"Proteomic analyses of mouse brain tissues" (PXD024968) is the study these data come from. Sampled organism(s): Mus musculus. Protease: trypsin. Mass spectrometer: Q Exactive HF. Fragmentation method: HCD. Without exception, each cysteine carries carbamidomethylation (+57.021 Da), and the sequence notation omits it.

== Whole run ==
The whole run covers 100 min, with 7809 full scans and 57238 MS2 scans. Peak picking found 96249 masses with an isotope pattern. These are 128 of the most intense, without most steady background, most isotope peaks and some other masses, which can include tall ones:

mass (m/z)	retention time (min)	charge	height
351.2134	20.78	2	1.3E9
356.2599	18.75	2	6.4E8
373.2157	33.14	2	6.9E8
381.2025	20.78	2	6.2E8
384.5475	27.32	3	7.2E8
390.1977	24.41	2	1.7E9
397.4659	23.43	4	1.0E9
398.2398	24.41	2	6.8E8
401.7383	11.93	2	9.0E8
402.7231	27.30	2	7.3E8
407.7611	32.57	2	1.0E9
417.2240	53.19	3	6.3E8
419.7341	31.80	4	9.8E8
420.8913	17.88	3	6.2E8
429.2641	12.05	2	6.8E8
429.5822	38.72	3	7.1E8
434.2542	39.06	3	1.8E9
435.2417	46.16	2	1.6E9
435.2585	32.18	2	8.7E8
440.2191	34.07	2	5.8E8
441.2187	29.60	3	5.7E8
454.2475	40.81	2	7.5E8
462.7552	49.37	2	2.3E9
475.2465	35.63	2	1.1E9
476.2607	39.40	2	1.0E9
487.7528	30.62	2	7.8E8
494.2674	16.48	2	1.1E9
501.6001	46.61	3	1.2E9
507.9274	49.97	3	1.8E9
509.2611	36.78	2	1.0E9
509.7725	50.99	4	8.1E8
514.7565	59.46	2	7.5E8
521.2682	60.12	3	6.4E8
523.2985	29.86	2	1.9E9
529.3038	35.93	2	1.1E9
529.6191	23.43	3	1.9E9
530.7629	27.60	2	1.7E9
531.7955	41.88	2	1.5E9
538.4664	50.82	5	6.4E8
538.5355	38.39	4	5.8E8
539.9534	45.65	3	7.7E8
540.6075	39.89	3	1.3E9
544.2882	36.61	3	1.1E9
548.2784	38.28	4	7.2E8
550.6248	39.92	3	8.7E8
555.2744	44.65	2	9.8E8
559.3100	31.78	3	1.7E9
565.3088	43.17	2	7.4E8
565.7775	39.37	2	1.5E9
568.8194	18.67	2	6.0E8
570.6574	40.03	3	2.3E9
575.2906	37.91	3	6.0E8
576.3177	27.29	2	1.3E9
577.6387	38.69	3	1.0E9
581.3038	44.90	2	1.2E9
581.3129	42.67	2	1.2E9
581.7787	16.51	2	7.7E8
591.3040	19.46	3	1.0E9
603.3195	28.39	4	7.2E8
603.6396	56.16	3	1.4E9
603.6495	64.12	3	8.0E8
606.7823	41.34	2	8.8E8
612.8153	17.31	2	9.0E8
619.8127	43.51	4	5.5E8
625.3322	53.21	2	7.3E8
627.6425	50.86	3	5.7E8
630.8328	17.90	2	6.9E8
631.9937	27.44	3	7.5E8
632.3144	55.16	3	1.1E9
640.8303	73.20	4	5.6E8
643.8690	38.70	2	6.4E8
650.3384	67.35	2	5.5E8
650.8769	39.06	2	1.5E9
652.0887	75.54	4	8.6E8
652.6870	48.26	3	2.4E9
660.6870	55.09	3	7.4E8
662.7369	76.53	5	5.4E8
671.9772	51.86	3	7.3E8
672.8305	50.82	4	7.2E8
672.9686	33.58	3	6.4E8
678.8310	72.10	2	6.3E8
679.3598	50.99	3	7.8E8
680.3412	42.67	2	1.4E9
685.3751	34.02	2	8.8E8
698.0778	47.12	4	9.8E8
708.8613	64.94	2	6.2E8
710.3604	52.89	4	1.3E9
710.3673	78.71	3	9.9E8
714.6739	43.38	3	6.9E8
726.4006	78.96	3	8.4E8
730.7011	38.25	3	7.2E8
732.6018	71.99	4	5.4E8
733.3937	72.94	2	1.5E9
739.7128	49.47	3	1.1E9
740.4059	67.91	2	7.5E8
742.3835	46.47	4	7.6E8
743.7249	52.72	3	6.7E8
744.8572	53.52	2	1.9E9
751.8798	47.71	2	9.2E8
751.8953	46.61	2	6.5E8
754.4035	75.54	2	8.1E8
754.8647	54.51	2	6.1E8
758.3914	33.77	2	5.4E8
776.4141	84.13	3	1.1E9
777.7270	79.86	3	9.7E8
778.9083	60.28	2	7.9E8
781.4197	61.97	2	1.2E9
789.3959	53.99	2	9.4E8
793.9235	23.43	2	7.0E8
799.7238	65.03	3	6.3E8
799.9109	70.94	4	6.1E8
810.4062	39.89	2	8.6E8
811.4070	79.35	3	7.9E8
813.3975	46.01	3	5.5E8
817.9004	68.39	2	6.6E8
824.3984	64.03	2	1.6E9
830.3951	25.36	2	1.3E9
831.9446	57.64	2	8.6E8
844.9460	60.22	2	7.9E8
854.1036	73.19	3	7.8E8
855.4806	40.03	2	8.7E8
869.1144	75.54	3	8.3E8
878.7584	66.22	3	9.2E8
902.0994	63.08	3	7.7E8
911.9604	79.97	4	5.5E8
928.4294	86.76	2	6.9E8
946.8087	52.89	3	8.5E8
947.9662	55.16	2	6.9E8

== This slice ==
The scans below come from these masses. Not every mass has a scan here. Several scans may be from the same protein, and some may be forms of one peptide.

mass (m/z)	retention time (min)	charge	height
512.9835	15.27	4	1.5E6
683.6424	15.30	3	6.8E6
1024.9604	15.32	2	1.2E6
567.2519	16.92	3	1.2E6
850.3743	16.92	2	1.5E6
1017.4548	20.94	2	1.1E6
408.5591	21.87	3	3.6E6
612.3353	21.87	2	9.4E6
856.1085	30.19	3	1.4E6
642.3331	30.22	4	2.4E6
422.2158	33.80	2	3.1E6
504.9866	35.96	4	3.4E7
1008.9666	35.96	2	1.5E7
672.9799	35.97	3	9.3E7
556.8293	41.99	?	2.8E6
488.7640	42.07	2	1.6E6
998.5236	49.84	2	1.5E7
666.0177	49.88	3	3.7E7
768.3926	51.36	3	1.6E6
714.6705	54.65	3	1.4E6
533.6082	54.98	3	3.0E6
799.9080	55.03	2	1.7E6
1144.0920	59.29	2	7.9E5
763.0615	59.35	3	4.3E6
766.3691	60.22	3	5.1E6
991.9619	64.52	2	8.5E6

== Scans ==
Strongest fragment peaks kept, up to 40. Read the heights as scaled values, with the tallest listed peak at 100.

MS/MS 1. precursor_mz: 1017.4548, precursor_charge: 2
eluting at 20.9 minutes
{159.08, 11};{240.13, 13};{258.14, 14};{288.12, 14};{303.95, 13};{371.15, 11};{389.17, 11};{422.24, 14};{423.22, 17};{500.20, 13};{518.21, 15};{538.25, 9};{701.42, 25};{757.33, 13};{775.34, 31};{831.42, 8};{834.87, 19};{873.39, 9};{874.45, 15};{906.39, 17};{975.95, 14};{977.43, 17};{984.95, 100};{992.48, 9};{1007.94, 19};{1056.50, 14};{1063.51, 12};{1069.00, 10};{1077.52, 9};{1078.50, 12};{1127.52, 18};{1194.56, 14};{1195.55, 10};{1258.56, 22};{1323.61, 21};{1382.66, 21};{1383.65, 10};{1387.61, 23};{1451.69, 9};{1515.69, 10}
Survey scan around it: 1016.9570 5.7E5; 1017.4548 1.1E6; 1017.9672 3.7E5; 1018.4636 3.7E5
Annotated peaks: y3 +FEK at 423.22 | y4 +D at 538.25 | y9 at 1127.52 | y10 +M at 1258.56 | y11 +E at 1387.61 | y12 +K at 1515.69 | y14^2+ +TE at 873.39 | b2 +SA at 159.08 | b3 +E at 288.12 | b4 +T at 389.17 | b5 +E at 518.21 | b7 +KE at 775.34 | b8 +M at 906.39 | b9 +A at 977.43 | y2-H2O at 258.14 | y9-CH4SO at 1063.51 | y12-CH4SO at 1451.69 | b4-H2O at 371.15 | b5-H2O at 500.20 | b7-H2O at 757.33 | p-H2O^2+ at 1007.94
Call: SAETEKEMANM[Oxidation]KEDFEK at M+1
Reliability: high, 85%
Also possible: none
Source protein: Myosin-4 (Myh4, Q5SX39)

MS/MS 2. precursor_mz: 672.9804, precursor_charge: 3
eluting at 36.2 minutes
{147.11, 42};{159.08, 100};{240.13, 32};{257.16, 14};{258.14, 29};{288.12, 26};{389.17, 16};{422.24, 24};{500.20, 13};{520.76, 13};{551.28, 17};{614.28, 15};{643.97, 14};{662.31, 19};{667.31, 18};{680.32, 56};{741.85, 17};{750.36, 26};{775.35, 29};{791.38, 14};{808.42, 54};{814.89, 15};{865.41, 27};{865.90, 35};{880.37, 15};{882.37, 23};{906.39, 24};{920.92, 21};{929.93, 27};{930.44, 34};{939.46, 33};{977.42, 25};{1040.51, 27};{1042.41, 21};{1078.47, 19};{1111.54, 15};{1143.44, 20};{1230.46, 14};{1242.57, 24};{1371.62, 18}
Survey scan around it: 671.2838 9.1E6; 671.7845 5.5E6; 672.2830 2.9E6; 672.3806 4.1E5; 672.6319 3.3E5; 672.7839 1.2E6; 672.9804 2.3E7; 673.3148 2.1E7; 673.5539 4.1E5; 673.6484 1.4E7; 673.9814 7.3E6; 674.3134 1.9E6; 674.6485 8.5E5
Annotated peaks: y1 +K at 147.11 | y3 +FQ at 422.24 | y4 +E at 551.28 | y5 +E at 680.32 | y6 +K at 808.42 | y7 +M at 939.46 | y8 +T at 1040.51 | y8^2+ at 520.76 | y9 +A at 1111.54 | y10 +M at 1242.57 | y11 +E at 1371.62 | y12^2+ +K at 750.36 | y13^2+ +E at 814.89 | y14^2+ +T at 865.41 | y15^2+ +E at 929.93 | y16^3+ +A at 643.97 | b2 +SA at 159.08 | b3 +E at 288.12 | b4 +T at 389.17 | b7 +EKE at 775.35 | b8 +M at 906.39 | b9 +A at 977.42 | b10 +T at 1078.47 | y2-H2O at 257.16 | y2-NH3 at 258.14 | y5-H2O at 662.31 | y6-NH3 at 791.38 | y12-NH3^2+ at 741.85 | y15-H2O^2+ at 920.92 | b5-H2O at 500.20 | p-NH3^3+ at 667.31 | y15^2+ iso1 at 930.44
Call: SAETEKEMATMKEEFQK
Reliability: very high, 99%
Also possible: none
Source protein: Myosin-2 (Myh2, G3UW82) (or a close relative)

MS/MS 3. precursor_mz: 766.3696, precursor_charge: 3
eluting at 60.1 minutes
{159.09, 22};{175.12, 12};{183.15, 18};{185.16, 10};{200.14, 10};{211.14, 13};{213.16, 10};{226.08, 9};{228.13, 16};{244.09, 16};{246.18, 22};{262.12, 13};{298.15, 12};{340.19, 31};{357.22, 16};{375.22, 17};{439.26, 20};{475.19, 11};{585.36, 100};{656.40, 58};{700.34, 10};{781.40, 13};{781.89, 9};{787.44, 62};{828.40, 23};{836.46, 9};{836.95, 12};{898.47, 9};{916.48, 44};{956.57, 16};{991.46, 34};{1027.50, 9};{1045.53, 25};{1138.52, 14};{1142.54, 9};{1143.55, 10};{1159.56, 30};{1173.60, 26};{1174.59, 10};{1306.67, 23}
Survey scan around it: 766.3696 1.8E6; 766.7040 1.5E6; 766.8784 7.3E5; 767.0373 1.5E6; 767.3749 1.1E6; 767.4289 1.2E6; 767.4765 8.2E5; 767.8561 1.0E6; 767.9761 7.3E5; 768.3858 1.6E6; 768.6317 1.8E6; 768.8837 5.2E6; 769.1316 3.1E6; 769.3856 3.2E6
Annotated peaks: y2 +VK at 246.18 | y3 +E at 375.22 | y5 +PI at 585.36 | y6 +A at 656.40 | y7 +M at 787.44 | y8 +E at 916.48 | y9 +E at 1045.53 | y10 +N at 1159.56 | b6 at 700.34 | b8 +AG at 828.40 | b9 +Y at 991.46 | b10 +F at 1138.52 | y3-H2O at 357.22 | y8-H2O at 898.47 | y10-NH3 at 1142.54 | b2-NH3 at 298.15 | int. PI-CO at 183.15 | int. KA at 200.14 | int. PI at 211.14 | int. NE-H2O at 226.08 | int. NE at 244.09 | int. FN at 262.12 | int. PIE at 340.19 | int. PIEV at 439.26 | W immonium at 159.09 | y10-NH3 iso1 at 1143.55
Call: WKAANEAGYFNEEMAPIEVK
Reliability: very high, 99%
Also possible: none
Source protein: 3-ketoacyl-CoA thiolase, mitochondrial (Acaa2, Q8BWT1)

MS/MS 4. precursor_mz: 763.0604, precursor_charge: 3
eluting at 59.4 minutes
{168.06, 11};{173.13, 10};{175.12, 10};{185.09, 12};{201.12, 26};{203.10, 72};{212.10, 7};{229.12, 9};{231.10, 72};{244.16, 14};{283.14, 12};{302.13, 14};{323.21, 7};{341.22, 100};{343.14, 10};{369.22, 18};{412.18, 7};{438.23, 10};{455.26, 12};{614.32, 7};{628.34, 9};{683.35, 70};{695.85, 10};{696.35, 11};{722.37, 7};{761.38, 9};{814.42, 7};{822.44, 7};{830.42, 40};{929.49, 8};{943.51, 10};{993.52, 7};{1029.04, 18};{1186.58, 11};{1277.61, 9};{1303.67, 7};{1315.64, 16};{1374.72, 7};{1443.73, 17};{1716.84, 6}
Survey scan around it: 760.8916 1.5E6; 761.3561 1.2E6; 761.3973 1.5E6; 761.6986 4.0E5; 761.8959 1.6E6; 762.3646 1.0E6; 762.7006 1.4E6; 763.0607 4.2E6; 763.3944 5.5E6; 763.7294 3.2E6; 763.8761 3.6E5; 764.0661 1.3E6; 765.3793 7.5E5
Annotated peaks: y2 +PK at 244.16 | y3 +P at 341.22 | y4 +N at 455.26 | y6 +PM at 683.35 | y7 +F at 830.42 | y8 +I at 943.51 | y10 +DQ at 1186.58 | y11 +E at 1315.64 | y12 +K at 1443.73 | y12^2+ at 722.37 | y16^2+ at 929.49 | y18^2+ +GA at 993.52 | y19^2+ +A at 1029.04 | b2 +TE at 231.10 | b3 +A at 302.13 | y3-H2O at 323.21 | y4-NH3 at 438.23 | b5-H2O at 412.18 | a2 at 203.10 | int. TV-CO at 173.13 | int. TV at 201.12 | int. NP at 212.10 | int. PMN at 343.14
Call: TEAGATLTVKEDQIFPMNPPK
Reliability: very high, 99%
Also possible: none
Source protein: Myosin-2 (Myh2, G3UW82)

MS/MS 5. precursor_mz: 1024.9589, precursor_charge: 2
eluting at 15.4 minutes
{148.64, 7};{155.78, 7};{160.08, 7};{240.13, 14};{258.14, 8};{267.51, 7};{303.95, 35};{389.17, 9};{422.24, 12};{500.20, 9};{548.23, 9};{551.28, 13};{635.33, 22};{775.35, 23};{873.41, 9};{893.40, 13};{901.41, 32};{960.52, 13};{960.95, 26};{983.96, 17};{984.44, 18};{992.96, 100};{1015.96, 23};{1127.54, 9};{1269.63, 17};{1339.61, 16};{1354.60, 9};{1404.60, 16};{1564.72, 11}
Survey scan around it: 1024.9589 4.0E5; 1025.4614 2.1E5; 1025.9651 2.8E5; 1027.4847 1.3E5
Against scan 2, this peptide measures about 31.98 Da heavier. The peaks in common include that scan's b4, b7, y3 and y4.
Annotated peaks: y3 +FQK at 422.24 | y4 +E at 551.28 | y9 at 1127.54 | b4 at 389.17 | b7 +EKE at 775.35 | y2-NH3 at 258.14 | b5-H2O at 500.20 | p-CH4SO^2+ at 992.96 | p-H2O^2+ at 1015.96
Call: SAETEKEM[Oxidation]ATM[Oxidation]KEEFQK
Reliability: high, 90%
Also possible: none
Source protein: Myosin-2 (Myh2, G3UW82) (or a close relative)

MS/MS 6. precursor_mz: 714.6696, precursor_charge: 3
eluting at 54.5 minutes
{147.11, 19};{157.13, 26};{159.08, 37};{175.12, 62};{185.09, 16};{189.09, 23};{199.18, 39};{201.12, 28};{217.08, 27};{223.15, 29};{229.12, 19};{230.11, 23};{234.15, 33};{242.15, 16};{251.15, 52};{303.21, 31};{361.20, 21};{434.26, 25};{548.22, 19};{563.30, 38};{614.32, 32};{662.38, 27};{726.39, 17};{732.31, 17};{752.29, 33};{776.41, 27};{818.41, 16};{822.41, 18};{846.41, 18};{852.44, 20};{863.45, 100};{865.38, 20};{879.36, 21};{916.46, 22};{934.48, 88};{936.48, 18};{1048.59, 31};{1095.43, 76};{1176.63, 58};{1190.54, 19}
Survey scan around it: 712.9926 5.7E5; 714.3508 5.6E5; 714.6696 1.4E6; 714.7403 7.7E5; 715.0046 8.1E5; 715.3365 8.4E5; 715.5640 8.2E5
Annotated peaks: y1 +K at 147.11 | y2 +S at 234.15 | y4 +TV at 434.26 | y5 +E at 563.30 | y6 +V at 662.38 | y7 +N at 776.41 | y8 +S at 863.45 | y9 +A at 934.48 | b2 +SE at 217.08 | b6 at 752.29 | b7 +I at 865.38 | b9 +DD at 1095.43 | b9^2+ at 548.22 | y8-NH3 at 846.41 | y9-H2O at 916.46 | b13-NH3^2+ at 732.31 | a2 at 189.09 | int. AS at 159.08 | int. TV at 201.12 | int. ID at 229.12
Call: SEMKM[Oxidation]EIDDLASNVETVSK
Reliability: low, 55%
Also possible: SEM[Oxidation]KMEIDDLASNVETVSK (low, 40%)
The peaks do not settle the modification site.
Source protein: Myosin-2 (Myh2, G3UW82)

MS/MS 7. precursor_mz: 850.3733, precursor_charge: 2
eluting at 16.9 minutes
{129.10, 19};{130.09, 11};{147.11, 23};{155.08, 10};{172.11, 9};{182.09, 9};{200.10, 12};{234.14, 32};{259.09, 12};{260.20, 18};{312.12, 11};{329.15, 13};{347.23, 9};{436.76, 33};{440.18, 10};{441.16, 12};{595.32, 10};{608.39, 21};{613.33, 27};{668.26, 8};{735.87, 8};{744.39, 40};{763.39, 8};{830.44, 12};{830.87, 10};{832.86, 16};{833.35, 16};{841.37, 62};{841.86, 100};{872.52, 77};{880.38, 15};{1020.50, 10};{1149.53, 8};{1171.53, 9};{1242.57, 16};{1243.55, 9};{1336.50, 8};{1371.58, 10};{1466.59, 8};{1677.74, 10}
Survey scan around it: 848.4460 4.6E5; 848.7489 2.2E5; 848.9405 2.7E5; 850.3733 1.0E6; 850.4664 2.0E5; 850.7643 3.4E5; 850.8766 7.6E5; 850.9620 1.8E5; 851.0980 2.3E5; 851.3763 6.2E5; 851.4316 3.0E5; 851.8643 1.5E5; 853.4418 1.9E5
Annotated peaks: y1 +K at 147.11 | y2 +S at 234.14 | y3 +L at 347.23 | y7 at 763.39 | y9 +EQ at 1020.50 | y10 +E at 1149.53 | y12 +E[Cation:Na]A at 1371.58 | b2 +QA at 200.10 | b3 +E at 329.15 | b13 at 1466.59 | y1-H2O at 129.10 | y1-NH3 at 130.09 | b2-H2O at 182.09 | b3-NH3 at 312.12 | b12-NH3 at 1336.50 | a2 at 172.11 | p-H2O^2+ at 841.37 | p-NH3^2+ at 841.86 | int. EE at 259.09
Call: QAEEAEEQSNTNLSK, carrying a sodium ion in place of a proton (+21.982 Da) at an undetermined site
Reliability: high, 90%
Also possible: none
Source protein: Myosin-2 (Myh2, G3UW82)

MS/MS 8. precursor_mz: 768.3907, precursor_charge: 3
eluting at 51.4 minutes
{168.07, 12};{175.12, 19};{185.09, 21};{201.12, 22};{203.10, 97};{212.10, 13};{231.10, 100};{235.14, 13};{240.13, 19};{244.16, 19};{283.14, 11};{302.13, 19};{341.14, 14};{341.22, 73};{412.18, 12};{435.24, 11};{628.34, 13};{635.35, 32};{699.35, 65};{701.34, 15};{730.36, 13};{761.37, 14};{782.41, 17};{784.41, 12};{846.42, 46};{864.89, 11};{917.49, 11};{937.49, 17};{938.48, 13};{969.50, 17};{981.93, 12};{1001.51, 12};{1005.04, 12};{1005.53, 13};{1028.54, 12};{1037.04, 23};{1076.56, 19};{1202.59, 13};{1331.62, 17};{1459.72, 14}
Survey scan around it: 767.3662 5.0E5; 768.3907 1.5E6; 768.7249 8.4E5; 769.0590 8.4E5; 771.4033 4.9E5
Compared with scan 4, this peptide measures about 15.99 Da heavier. The peaks in common include scan 4's b2, b3, y2 and y3. Shifted by that mass: that scan's y6 to 699.35, y7 to 846.42, y10 to 1202.59, y11 to 1331.62, y12 to 1459.72.
Annotated peaks: y2 +PK at 244.16 | y3 +P at 341.22 | y6 +PM[Oxidation]N at 699.35 | y7 +F at 846.42 | y10 +DQI at 1202.59 | y11 +E at 1331.62 | y12 +K at 1459.72 | y12^2+ at 730.36 | y16^2+ at 937.49 | y18^2+ +GA at 1001.51 | y19^2+ +A at 1037.04 | b2 +TE at 231.10 | b3 +A at 302.13 | y6-CH4SO at 635.35 | y19-CH4SO^2+ at 1005.04 | b4-H2O at 341.14 | b5-H2O at 412.18 | a2 at 203.10 | int. TV at 201.12 | int. NP at 212.10
Call: TEAGATLTVKEDQIFPM[Oxidation]NPPK
Reliability: very high, 99%
Also possible: none
Source protein: Myosin-2 (Myh2, G3UW82)

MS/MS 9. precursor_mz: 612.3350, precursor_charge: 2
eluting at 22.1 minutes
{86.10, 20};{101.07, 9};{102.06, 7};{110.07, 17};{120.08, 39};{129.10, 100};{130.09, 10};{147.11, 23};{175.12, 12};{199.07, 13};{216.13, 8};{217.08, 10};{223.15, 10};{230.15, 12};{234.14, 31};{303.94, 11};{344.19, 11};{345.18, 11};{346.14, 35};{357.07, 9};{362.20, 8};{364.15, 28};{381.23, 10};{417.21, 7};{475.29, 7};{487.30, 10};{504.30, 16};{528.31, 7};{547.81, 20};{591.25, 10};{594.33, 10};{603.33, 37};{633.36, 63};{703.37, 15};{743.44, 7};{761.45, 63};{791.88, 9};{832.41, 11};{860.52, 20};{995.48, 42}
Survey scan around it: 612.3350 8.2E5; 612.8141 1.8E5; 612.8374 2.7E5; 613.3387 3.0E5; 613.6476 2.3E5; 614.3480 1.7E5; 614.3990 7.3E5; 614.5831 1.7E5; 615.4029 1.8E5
Annotated peaks: y1 +K at 147.11 | y2 +S at 234.14 | y3 +Q at 362.20 | y4 +I at 475.29 | y6 +GT at 633.36 | y7 +K at 761.45 | y7^2+ at 381.23 | y8 +V at 860.52 | y9^2+ +F at 504.30 | y10^2+ +S at 547.81 | b2 +ES at 217.08 | b3 +F at 364.15 | y1-H2O at 129.10 | y1-NH3 at 130.09 | y2-H2O at 216.13 | y3-H2O at 344.19 | y3-NH3 at 345.18 | y7-H2O at 743.44 | b2-H2O at 199.07 | b3-H2O at 346.14 | a1 at 102.06 | p-H2O^2+ at 603.33 | L/I immonium at 86.10 | Q immonium at 101.07 | F immonium at 120.08
Call: ESFVKGTIQSK
Reliability: very high, 99%
Also possible: none
Source protein: Myosin-2 (Myh2, G3UW82)

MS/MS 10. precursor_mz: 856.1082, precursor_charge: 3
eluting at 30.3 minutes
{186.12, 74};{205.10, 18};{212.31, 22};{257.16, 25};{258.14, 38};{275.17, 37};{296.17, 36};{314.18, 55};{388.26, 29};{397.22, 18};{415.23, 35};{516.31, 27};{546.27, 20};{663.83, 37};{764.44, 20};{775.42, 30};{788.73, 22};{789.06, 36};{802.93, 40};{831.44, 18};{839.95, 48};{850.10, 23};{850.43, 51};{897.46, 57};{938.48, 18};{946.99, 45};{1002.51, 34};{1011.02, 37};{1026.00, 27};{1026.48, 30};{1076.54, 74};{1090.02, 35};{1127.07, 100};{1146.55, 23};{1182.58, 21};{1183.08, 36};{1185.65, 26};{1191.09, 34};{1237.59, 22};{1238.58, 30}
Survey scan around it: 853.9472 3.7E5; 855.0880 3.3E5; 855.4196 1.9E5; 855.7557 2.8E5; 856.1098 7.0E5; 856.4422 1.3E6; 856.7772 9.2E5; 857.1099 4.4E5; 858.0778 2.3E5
Annotated peaks: y2 +QK at 275.17 | y3 +L at 388.26 | y4 +Q at 516.31 | y10 at 1185.65 | y13^2+ +HAR at 775.42 | y14^2+ +E at 839.95 | y15^2+ +D at 897.46 | y16^2+ +V at 946.99 | y17^2+ +Q at 1011.02 | y18^2+ +M at 1076.54 | y19^2+ +T at 1127.07 | y20^2+ +Q at 1191.09 | b2 +GK at 186.12 | b3 +Q at 314.18 | b4 +T at 415.23 | b5 +M at 546.27 | b18^2+ at 1026.00 | b19^2+ +Q at 1090.02 | b20^2+ +L at 1146.55 | y2-H2O at 257.16 | y2-NH3 at 258.14 | y14-NH3^2+ at 831.44 | y16-NH3^2+ at 938.48 | y17-NH3^2+ at 1002.51 | y20-NH3^2+ at 1182.58 | b3-H2O at 296.17 | b4-H2O at 397.22 | p-H2O^3+ at 850.10 | p-NH3^3+ at 850.43 | y20-NH3^2+ iso1 at 1183.08
Call: GKQTMQVDEHARPQTTLEQLQK
Reliability: very high, 99%
Also possible: none
Source protein: 3-ketoacyl-CoA thiolase, mitochondrial (Acaa2, Q8BWT1)

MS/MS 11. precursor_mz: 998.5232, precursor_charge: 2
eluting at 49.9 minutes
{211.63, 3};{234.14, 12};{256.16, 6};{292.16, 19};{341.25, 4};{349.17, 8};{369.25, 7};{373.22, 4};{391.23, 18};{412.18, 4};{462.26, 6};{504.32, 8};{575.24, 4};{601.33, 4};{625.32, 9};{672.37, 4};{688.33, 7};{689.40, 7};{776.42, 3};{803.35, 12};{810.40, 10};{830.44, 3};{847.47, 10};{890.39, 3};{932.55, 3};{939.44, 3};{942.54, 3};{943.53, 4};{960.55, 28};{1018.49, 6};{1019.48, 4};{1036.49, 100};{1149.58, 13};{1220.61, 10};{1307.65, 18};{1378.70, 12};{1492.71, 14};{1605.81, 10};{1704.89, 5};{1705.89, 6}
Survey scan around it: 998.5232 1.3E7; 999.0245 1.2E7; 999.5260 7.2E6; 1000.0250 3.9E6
Annotated peaks: y2 +SK at 234.14 | y3 +D at 349.17 | y4 +I at 462.26 | y5 +Y at 625.32 | y7 +GQ at 810.40 | y8 +E at 939.44 | y9 +P at 1036.49 | y10 +I at 1149.58 | y11 +A at 1220.61 | y12 +S at 1307.65 | y13 +A at 1378.70 | y14 +N at 1492.71 | y15 +L at 1605.81 | y16 +V at 1704.89 | b2 +YK at 292.16 | b3 +V at 391.23 | b4 +L at 504.32 | b6 +NA at 689.40 | b7 +S at 776.42 | b8 +A at 847.47 | b9 +I at 960.55 | y9-H2O at 1018.49 | y9-NH3 at 1019.48 | b3-H2O at 373.22 | b5-NH3 at 601.33 | b6-NH3 at 672.37 | b8-NH3 at 830.44 | b9-H2O at 942.54 | b9-NH3 at 943.53 | a9 at 932.55 | int. KVL at 341.25 | int. PEGQ at 412.18 | int. PEGQY at 575.24 | int. PEGQYI at 688.33 | y16 iso1 at 1705.89
Call: YKVLNASAIPEGQYIDSK
Reliability: very high, 99%
Also possible: none
Source protein: Myosin-2 (Myh2, G3UW82)

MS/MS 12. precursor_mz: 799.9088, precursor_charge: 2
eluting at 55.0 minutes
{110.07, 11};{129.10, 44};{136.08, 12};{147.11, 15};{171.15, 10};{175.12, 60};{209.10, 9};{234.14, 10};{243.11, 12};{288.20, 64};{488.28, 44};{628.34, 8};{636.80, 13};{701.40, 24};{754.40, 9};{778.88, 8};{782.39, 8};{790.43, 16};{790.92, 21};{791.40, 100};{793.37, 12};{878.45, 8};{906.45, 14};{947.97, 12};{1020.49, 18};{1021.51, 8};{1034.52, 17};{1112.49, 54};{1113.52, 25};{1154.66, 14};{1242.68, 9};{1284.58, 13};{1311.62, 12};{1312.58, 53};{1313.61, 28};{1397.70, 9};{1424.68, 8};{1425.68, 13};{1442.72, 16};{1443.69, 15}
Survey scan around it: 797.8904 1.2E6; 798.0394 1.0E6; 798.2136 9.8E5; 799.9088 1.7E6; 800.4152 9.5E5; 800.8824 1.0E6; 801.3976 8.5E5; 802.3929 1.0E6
Annotated peaks: y1 +R at 175.12 | y2 +I at 288.20 | y11 at 1442.72 | b6 at 793.37 | b7 +I at 906.45 | b8 +Q at 1034.52 | b10 +YN at 1311.62 | b11 +I at 1424.68 | y11-NH3 at 1425.68 | p-NH3^2+ at 791.40 | Y immonium at 136.08
Call: RESIFCIQYNIR
Reliability: very high, 99%
Also possible: none
Source protein: Myosin-2 (Myh2, G3UW82) (or a close relative)

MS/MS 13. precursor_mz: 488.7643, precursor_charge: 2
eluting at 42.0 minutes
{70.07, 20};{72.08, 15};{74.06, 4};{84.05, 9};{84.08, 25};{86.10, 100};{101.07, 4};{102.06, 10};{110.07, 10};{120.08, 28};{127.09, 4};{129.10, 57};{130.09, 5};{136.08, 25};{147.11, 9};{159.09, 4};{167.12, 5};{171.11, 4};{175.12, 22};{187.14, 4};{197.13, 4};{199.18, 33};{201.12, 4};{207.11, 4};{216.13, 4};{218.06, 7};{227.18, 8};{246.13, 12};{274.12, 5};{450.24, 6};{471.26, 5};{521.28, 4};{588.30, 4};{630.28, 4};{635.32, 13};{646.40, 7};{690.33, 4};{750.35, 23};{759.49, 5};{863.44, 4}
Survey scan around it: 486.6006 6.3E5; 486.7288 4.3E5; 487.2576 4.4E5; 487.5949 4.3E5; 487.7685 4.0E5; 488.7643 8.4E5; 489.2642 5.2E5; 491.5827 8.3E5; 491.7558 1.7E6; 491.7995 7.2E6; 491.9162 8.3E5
Annotated peaks: y1 +R at 175.12 | y3 +FQ at 450.24 | y4 +A at 521.28 | y5 +N at 635.32 | y6 +D at 750.35 | y7 +L at 863.44 | b2 +LL at 227.18 | a2 at 199.18 | Q-NH3 immonium at 84.05 | L/I immonium at 86.10 | Q immonium at 101.07 | F immonium at 120.08
Call: LLDNAFQR
Reliability: very high, 99%
Also possible: none
Source protein: Keratocan (Kera, O35367)

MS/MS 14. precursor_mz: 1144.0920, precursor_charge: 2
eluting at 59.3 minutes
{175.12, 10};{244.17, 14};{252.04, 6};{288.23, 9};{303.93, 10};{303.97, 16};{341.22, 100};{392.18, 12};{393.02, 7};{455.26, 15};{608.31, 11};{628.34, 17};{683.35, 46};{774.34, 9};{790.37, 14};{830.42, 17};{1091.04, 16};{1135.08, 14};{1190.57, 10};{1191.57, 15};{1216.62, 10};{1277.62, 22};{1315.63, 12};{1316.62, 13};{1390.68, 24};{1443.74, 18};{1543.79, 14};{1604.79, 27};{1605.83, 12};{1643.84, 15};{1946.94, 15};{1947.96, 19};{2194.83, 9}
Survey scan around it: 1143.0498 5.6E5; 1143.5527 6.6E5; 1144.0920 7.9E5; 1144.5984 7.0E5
The same neutral mass as scan 4, at another charge and at about the same time. Recurring here: that scan's y2, y3, y4, y6, y7, y11 and y12.
Annotated peaks: y2 +PK at 244.17 | y3 +P at 341.22 | y4 +N at 455.26 | y6 +PM at 683.35 | y7 +F at 830.42 | y11 at 1315.63 | y12 +K at 1443.74 | y14 +TV at 1643.84 | b12 at 1216.62 | b15 +QIF at 1604.79 | b18 +PMN at 1946.94 | p-H2O^2+ at 1135.08 | b18 iso1 at 1947.96
Call: TEAGATLTVKEDQIFPMNPPK
Reliability: high, 90%
Also possible: none
Source protein: Myosin-2 (Myh2, G3UW82)

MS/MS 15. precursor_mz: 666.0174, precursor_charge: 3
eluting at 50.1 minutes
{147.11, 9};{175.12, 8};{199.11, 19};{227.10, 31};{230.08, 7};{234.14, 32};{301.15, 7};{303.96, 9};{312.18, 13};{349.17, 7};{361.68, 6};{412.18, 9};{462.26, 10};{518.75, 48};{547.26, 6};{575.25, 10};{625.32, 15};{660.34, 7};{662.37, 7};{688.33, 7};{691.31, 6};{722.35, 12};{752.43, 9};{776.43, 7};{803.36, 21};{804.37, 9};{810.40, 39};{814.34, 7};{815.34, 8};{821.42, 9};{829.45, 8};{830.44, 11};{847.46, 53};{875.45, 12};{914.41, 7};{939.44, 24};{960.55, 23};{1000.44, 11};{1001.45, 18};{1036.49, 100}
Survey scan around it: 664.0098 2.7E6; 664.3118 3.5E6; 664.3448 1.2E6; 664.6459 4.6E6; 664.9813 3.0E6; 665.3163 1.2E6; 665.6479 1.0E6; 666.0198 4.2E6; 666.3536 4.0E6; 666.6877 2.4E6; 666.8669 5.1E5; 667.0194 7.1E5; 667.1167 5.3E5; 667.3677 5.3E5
Same neutral mass as scan 11, in a different charge state and at about the same time. Recurring here: scan 11's b9, y2, y3, y4, y5, y7, y8 and y9.
Annotated peaks: y1 +K at 147.11 | y2 +S at 234.14 | y3 +D at 349.17 | y4 +I at 462.26 | y5 +Y at 625.32 | y7 +GQ at 810.40 | y8 +E at 939.44 | y9 +P at 1036.49 | y9^2+ at 518.75 | b7 at 776.43 | b8 +A at 847.46 | b9 +I at 960.55 | b8-H2O at 829.45 | b8-NH3 at 830.44 | p-NH3^3+ at 660.34 | int. PE-CO at 199.11 | int. PE at 227.10 | int. PEGQ at 412.18 | int. PEGQY at 575.25 | int. PEGQYI at 688.33
Call: YKVLNASAIPEGQYIDSK
Reliability: very high, 99%
Also possible: none
Source protein: Myosin-2 (Myh2, G3UW82)

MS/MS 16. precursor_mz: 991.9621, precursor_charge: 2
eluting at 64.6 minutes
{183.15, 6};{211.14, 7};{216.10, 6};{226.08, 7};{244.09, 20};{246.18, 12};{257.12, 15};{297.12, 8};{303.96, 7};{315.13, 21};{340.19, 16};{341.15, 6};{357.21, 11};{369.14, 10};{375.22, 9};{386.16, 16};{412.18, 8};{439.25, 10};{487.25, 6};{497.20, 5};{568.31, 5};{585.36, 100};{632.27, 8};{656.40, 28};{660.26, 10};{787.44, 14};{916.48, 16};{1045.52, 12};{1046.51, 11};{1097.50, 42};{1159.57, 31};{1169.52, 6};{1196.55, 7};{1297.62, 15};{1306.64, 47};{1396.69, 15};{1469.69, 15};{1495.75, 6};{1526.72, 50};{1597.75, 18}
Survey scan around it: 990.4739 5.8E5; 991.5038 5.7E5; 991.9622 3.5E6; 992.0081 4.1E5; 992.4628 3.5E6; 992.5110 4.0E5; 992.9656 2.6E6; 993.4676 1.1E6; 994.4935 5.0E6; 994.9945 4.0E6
Against scan 3, this peptide measures about 314.18 Da lighter. The peaks in common include scan 3's y2, y3, y5, y6, y7, y8, y9 and y10. Shifted by that mass: that scan's b6 to 386.16 (b4 here).
Annotated peaks: y2 +VK at 246.18 | y3 +E at 375.22 | y5 +PI at 585.36 | y6 +A at 656.40 | y7 +M at 787.44 | y8 +E at 916.48 | y9 +E at 1045.52 | y10 +N at 1159.57 | y11 +F at 1306.64 | y12 +Y at 1469.69 | y13 +G at 1526.72 | y14 +A at 1597.75 | b3 +AAN at 257.12 | b4 +E at 386.16 | y3-H2O at 357.21 | b4-NH3 at 369.14 | b6-NH3 at 497.20 | b7-NH3 at 660.26 | int. PI-CO at 183.15 | int. PI at 211.14 | int. NE-CO at 216.10 | int. NE-H2O at 226.08 | int. NE at 244.09 | int. ANE-H2O at 297.12 | int. ANE at 315.13 | int. PIE at 340.19 | int. PIEV at 439.25
Call: AANEAGYFNEEMAPIEVK
Reliability: very high, 99%
Also possible: none
Source protein: 3-ketoacyl-CoA thiolase, mitochondrial (Acaa2, Q8BWT1)
Likely co-fragmented peptide: TVTNAVVTVPAYFNDSQR/2 at m/z 991.50, with b5 at 487.25 | y9 at 1097.50 | y11 at 1297.62 | y12 at 1396.69 | y13 at 1495.75

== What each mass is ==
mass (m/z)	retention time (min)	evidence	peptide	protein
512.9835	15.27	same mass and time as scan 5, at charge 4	SAETEKEM[Oxidation]ATM[Oxidation]KEEFQK	Myh2 (or a close relative)
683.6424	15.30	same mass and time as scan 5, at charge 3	SAETEKEM[Oxidation]ATM[Oxidation]KEEFQK	Myh2 (or a close relative)
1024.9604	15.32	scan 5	SAETEKEM[Oxidation]ATM[Oxidation]KEEFQK	Myh2 (or a close relative)
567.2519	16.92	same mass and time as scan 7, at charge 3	QAEEAEEQSNTNLSK with a sodium ion in place of a proton (+21.982 Da) (unlocalised)	Myh2
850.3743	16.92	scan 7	QAEEAEEQSNTNLSK with a sodium ion in place of a proton (+21.982 Da) (unlocalised)	Myh2
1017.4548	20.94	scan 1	SAETEKEMANM[Oxidation]KEDFEK at M+1	Myh4
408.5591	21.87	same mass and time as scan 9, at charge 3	ESFVKGTIQSK	Myh2
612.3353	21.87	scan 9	ESFVKGTIQSK	Myh2
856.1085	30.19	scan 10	GKQTMQVDEHARPQTTLEQLQK	Acaa2
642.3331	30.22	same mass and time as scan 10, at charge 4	GKQTMQVDEHARPQTTLEQLQK	Acaa2
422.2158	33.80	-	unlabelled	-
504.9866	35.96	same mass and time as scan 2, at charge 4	SAETEKEMATMKEEFQK	Myh2 (or a close relative)
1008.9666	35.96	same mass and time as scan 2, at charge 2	SAETEKEMATMKEEFQK	Myh2 (or a close relative)
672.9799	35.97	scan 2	SAETEKEMATMKEEFQK	Myh2 (or a close relative)
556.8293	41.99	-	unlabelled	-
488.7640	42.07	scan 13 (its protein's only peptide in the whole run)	LLDNAFQR	Kera (rests on one peptide)
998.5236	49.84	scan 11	YKVLNASAIPEGQYIDSK	Myh2
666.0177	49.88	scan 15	YKVLNASAIPEGQYIDSK	Myh2
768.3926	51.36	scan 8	TEAGATLTVKEDQIFPM[Oxidation]NPPK	Myh2
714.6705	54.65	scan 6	SEMKM[Oxidation]EIDDLASNVETVSK (site uncertain)	Myh2
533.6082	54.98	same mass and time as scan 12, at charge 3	RESIFCIQYNIR	Myh2 (or a close relative)
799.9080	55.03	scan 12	RESIFCIQYNIR	Myh2 (or a close relative)
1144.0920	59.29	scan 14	TEAGATLTVKEDQIFPMNPPK	Myh2
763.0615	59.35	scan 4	TEAGATLTVKEDQIFPMNPPK	Myh2
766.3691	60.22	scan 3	WKAANEAGYFNEEMAPIEVK	Acaa2
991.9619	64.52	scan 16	AANEAGYFNEEMAPIEVK	Acaa2

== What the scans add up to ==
- Scans 2, 4, 5, 6, 7, 8, 9, 11, 12, 14 and 15: 7 peptides of Myosin-2 (Myh2, G3UW82). These scans cover residues 45-55, 64-84, 729-746, 815-826, 849-865, 1229-1247 and 1888-1902 of its 1942 residues. 2 of the peptides could also come from a close relative.
- Scans 3, 10 and 16: 3 peptides of 3-ketoacyl-CoA thiolase, mitochondrial (Acaa2, Q8BWT1). These scans cover residues 190-209 and 213-234 of its 397 residues.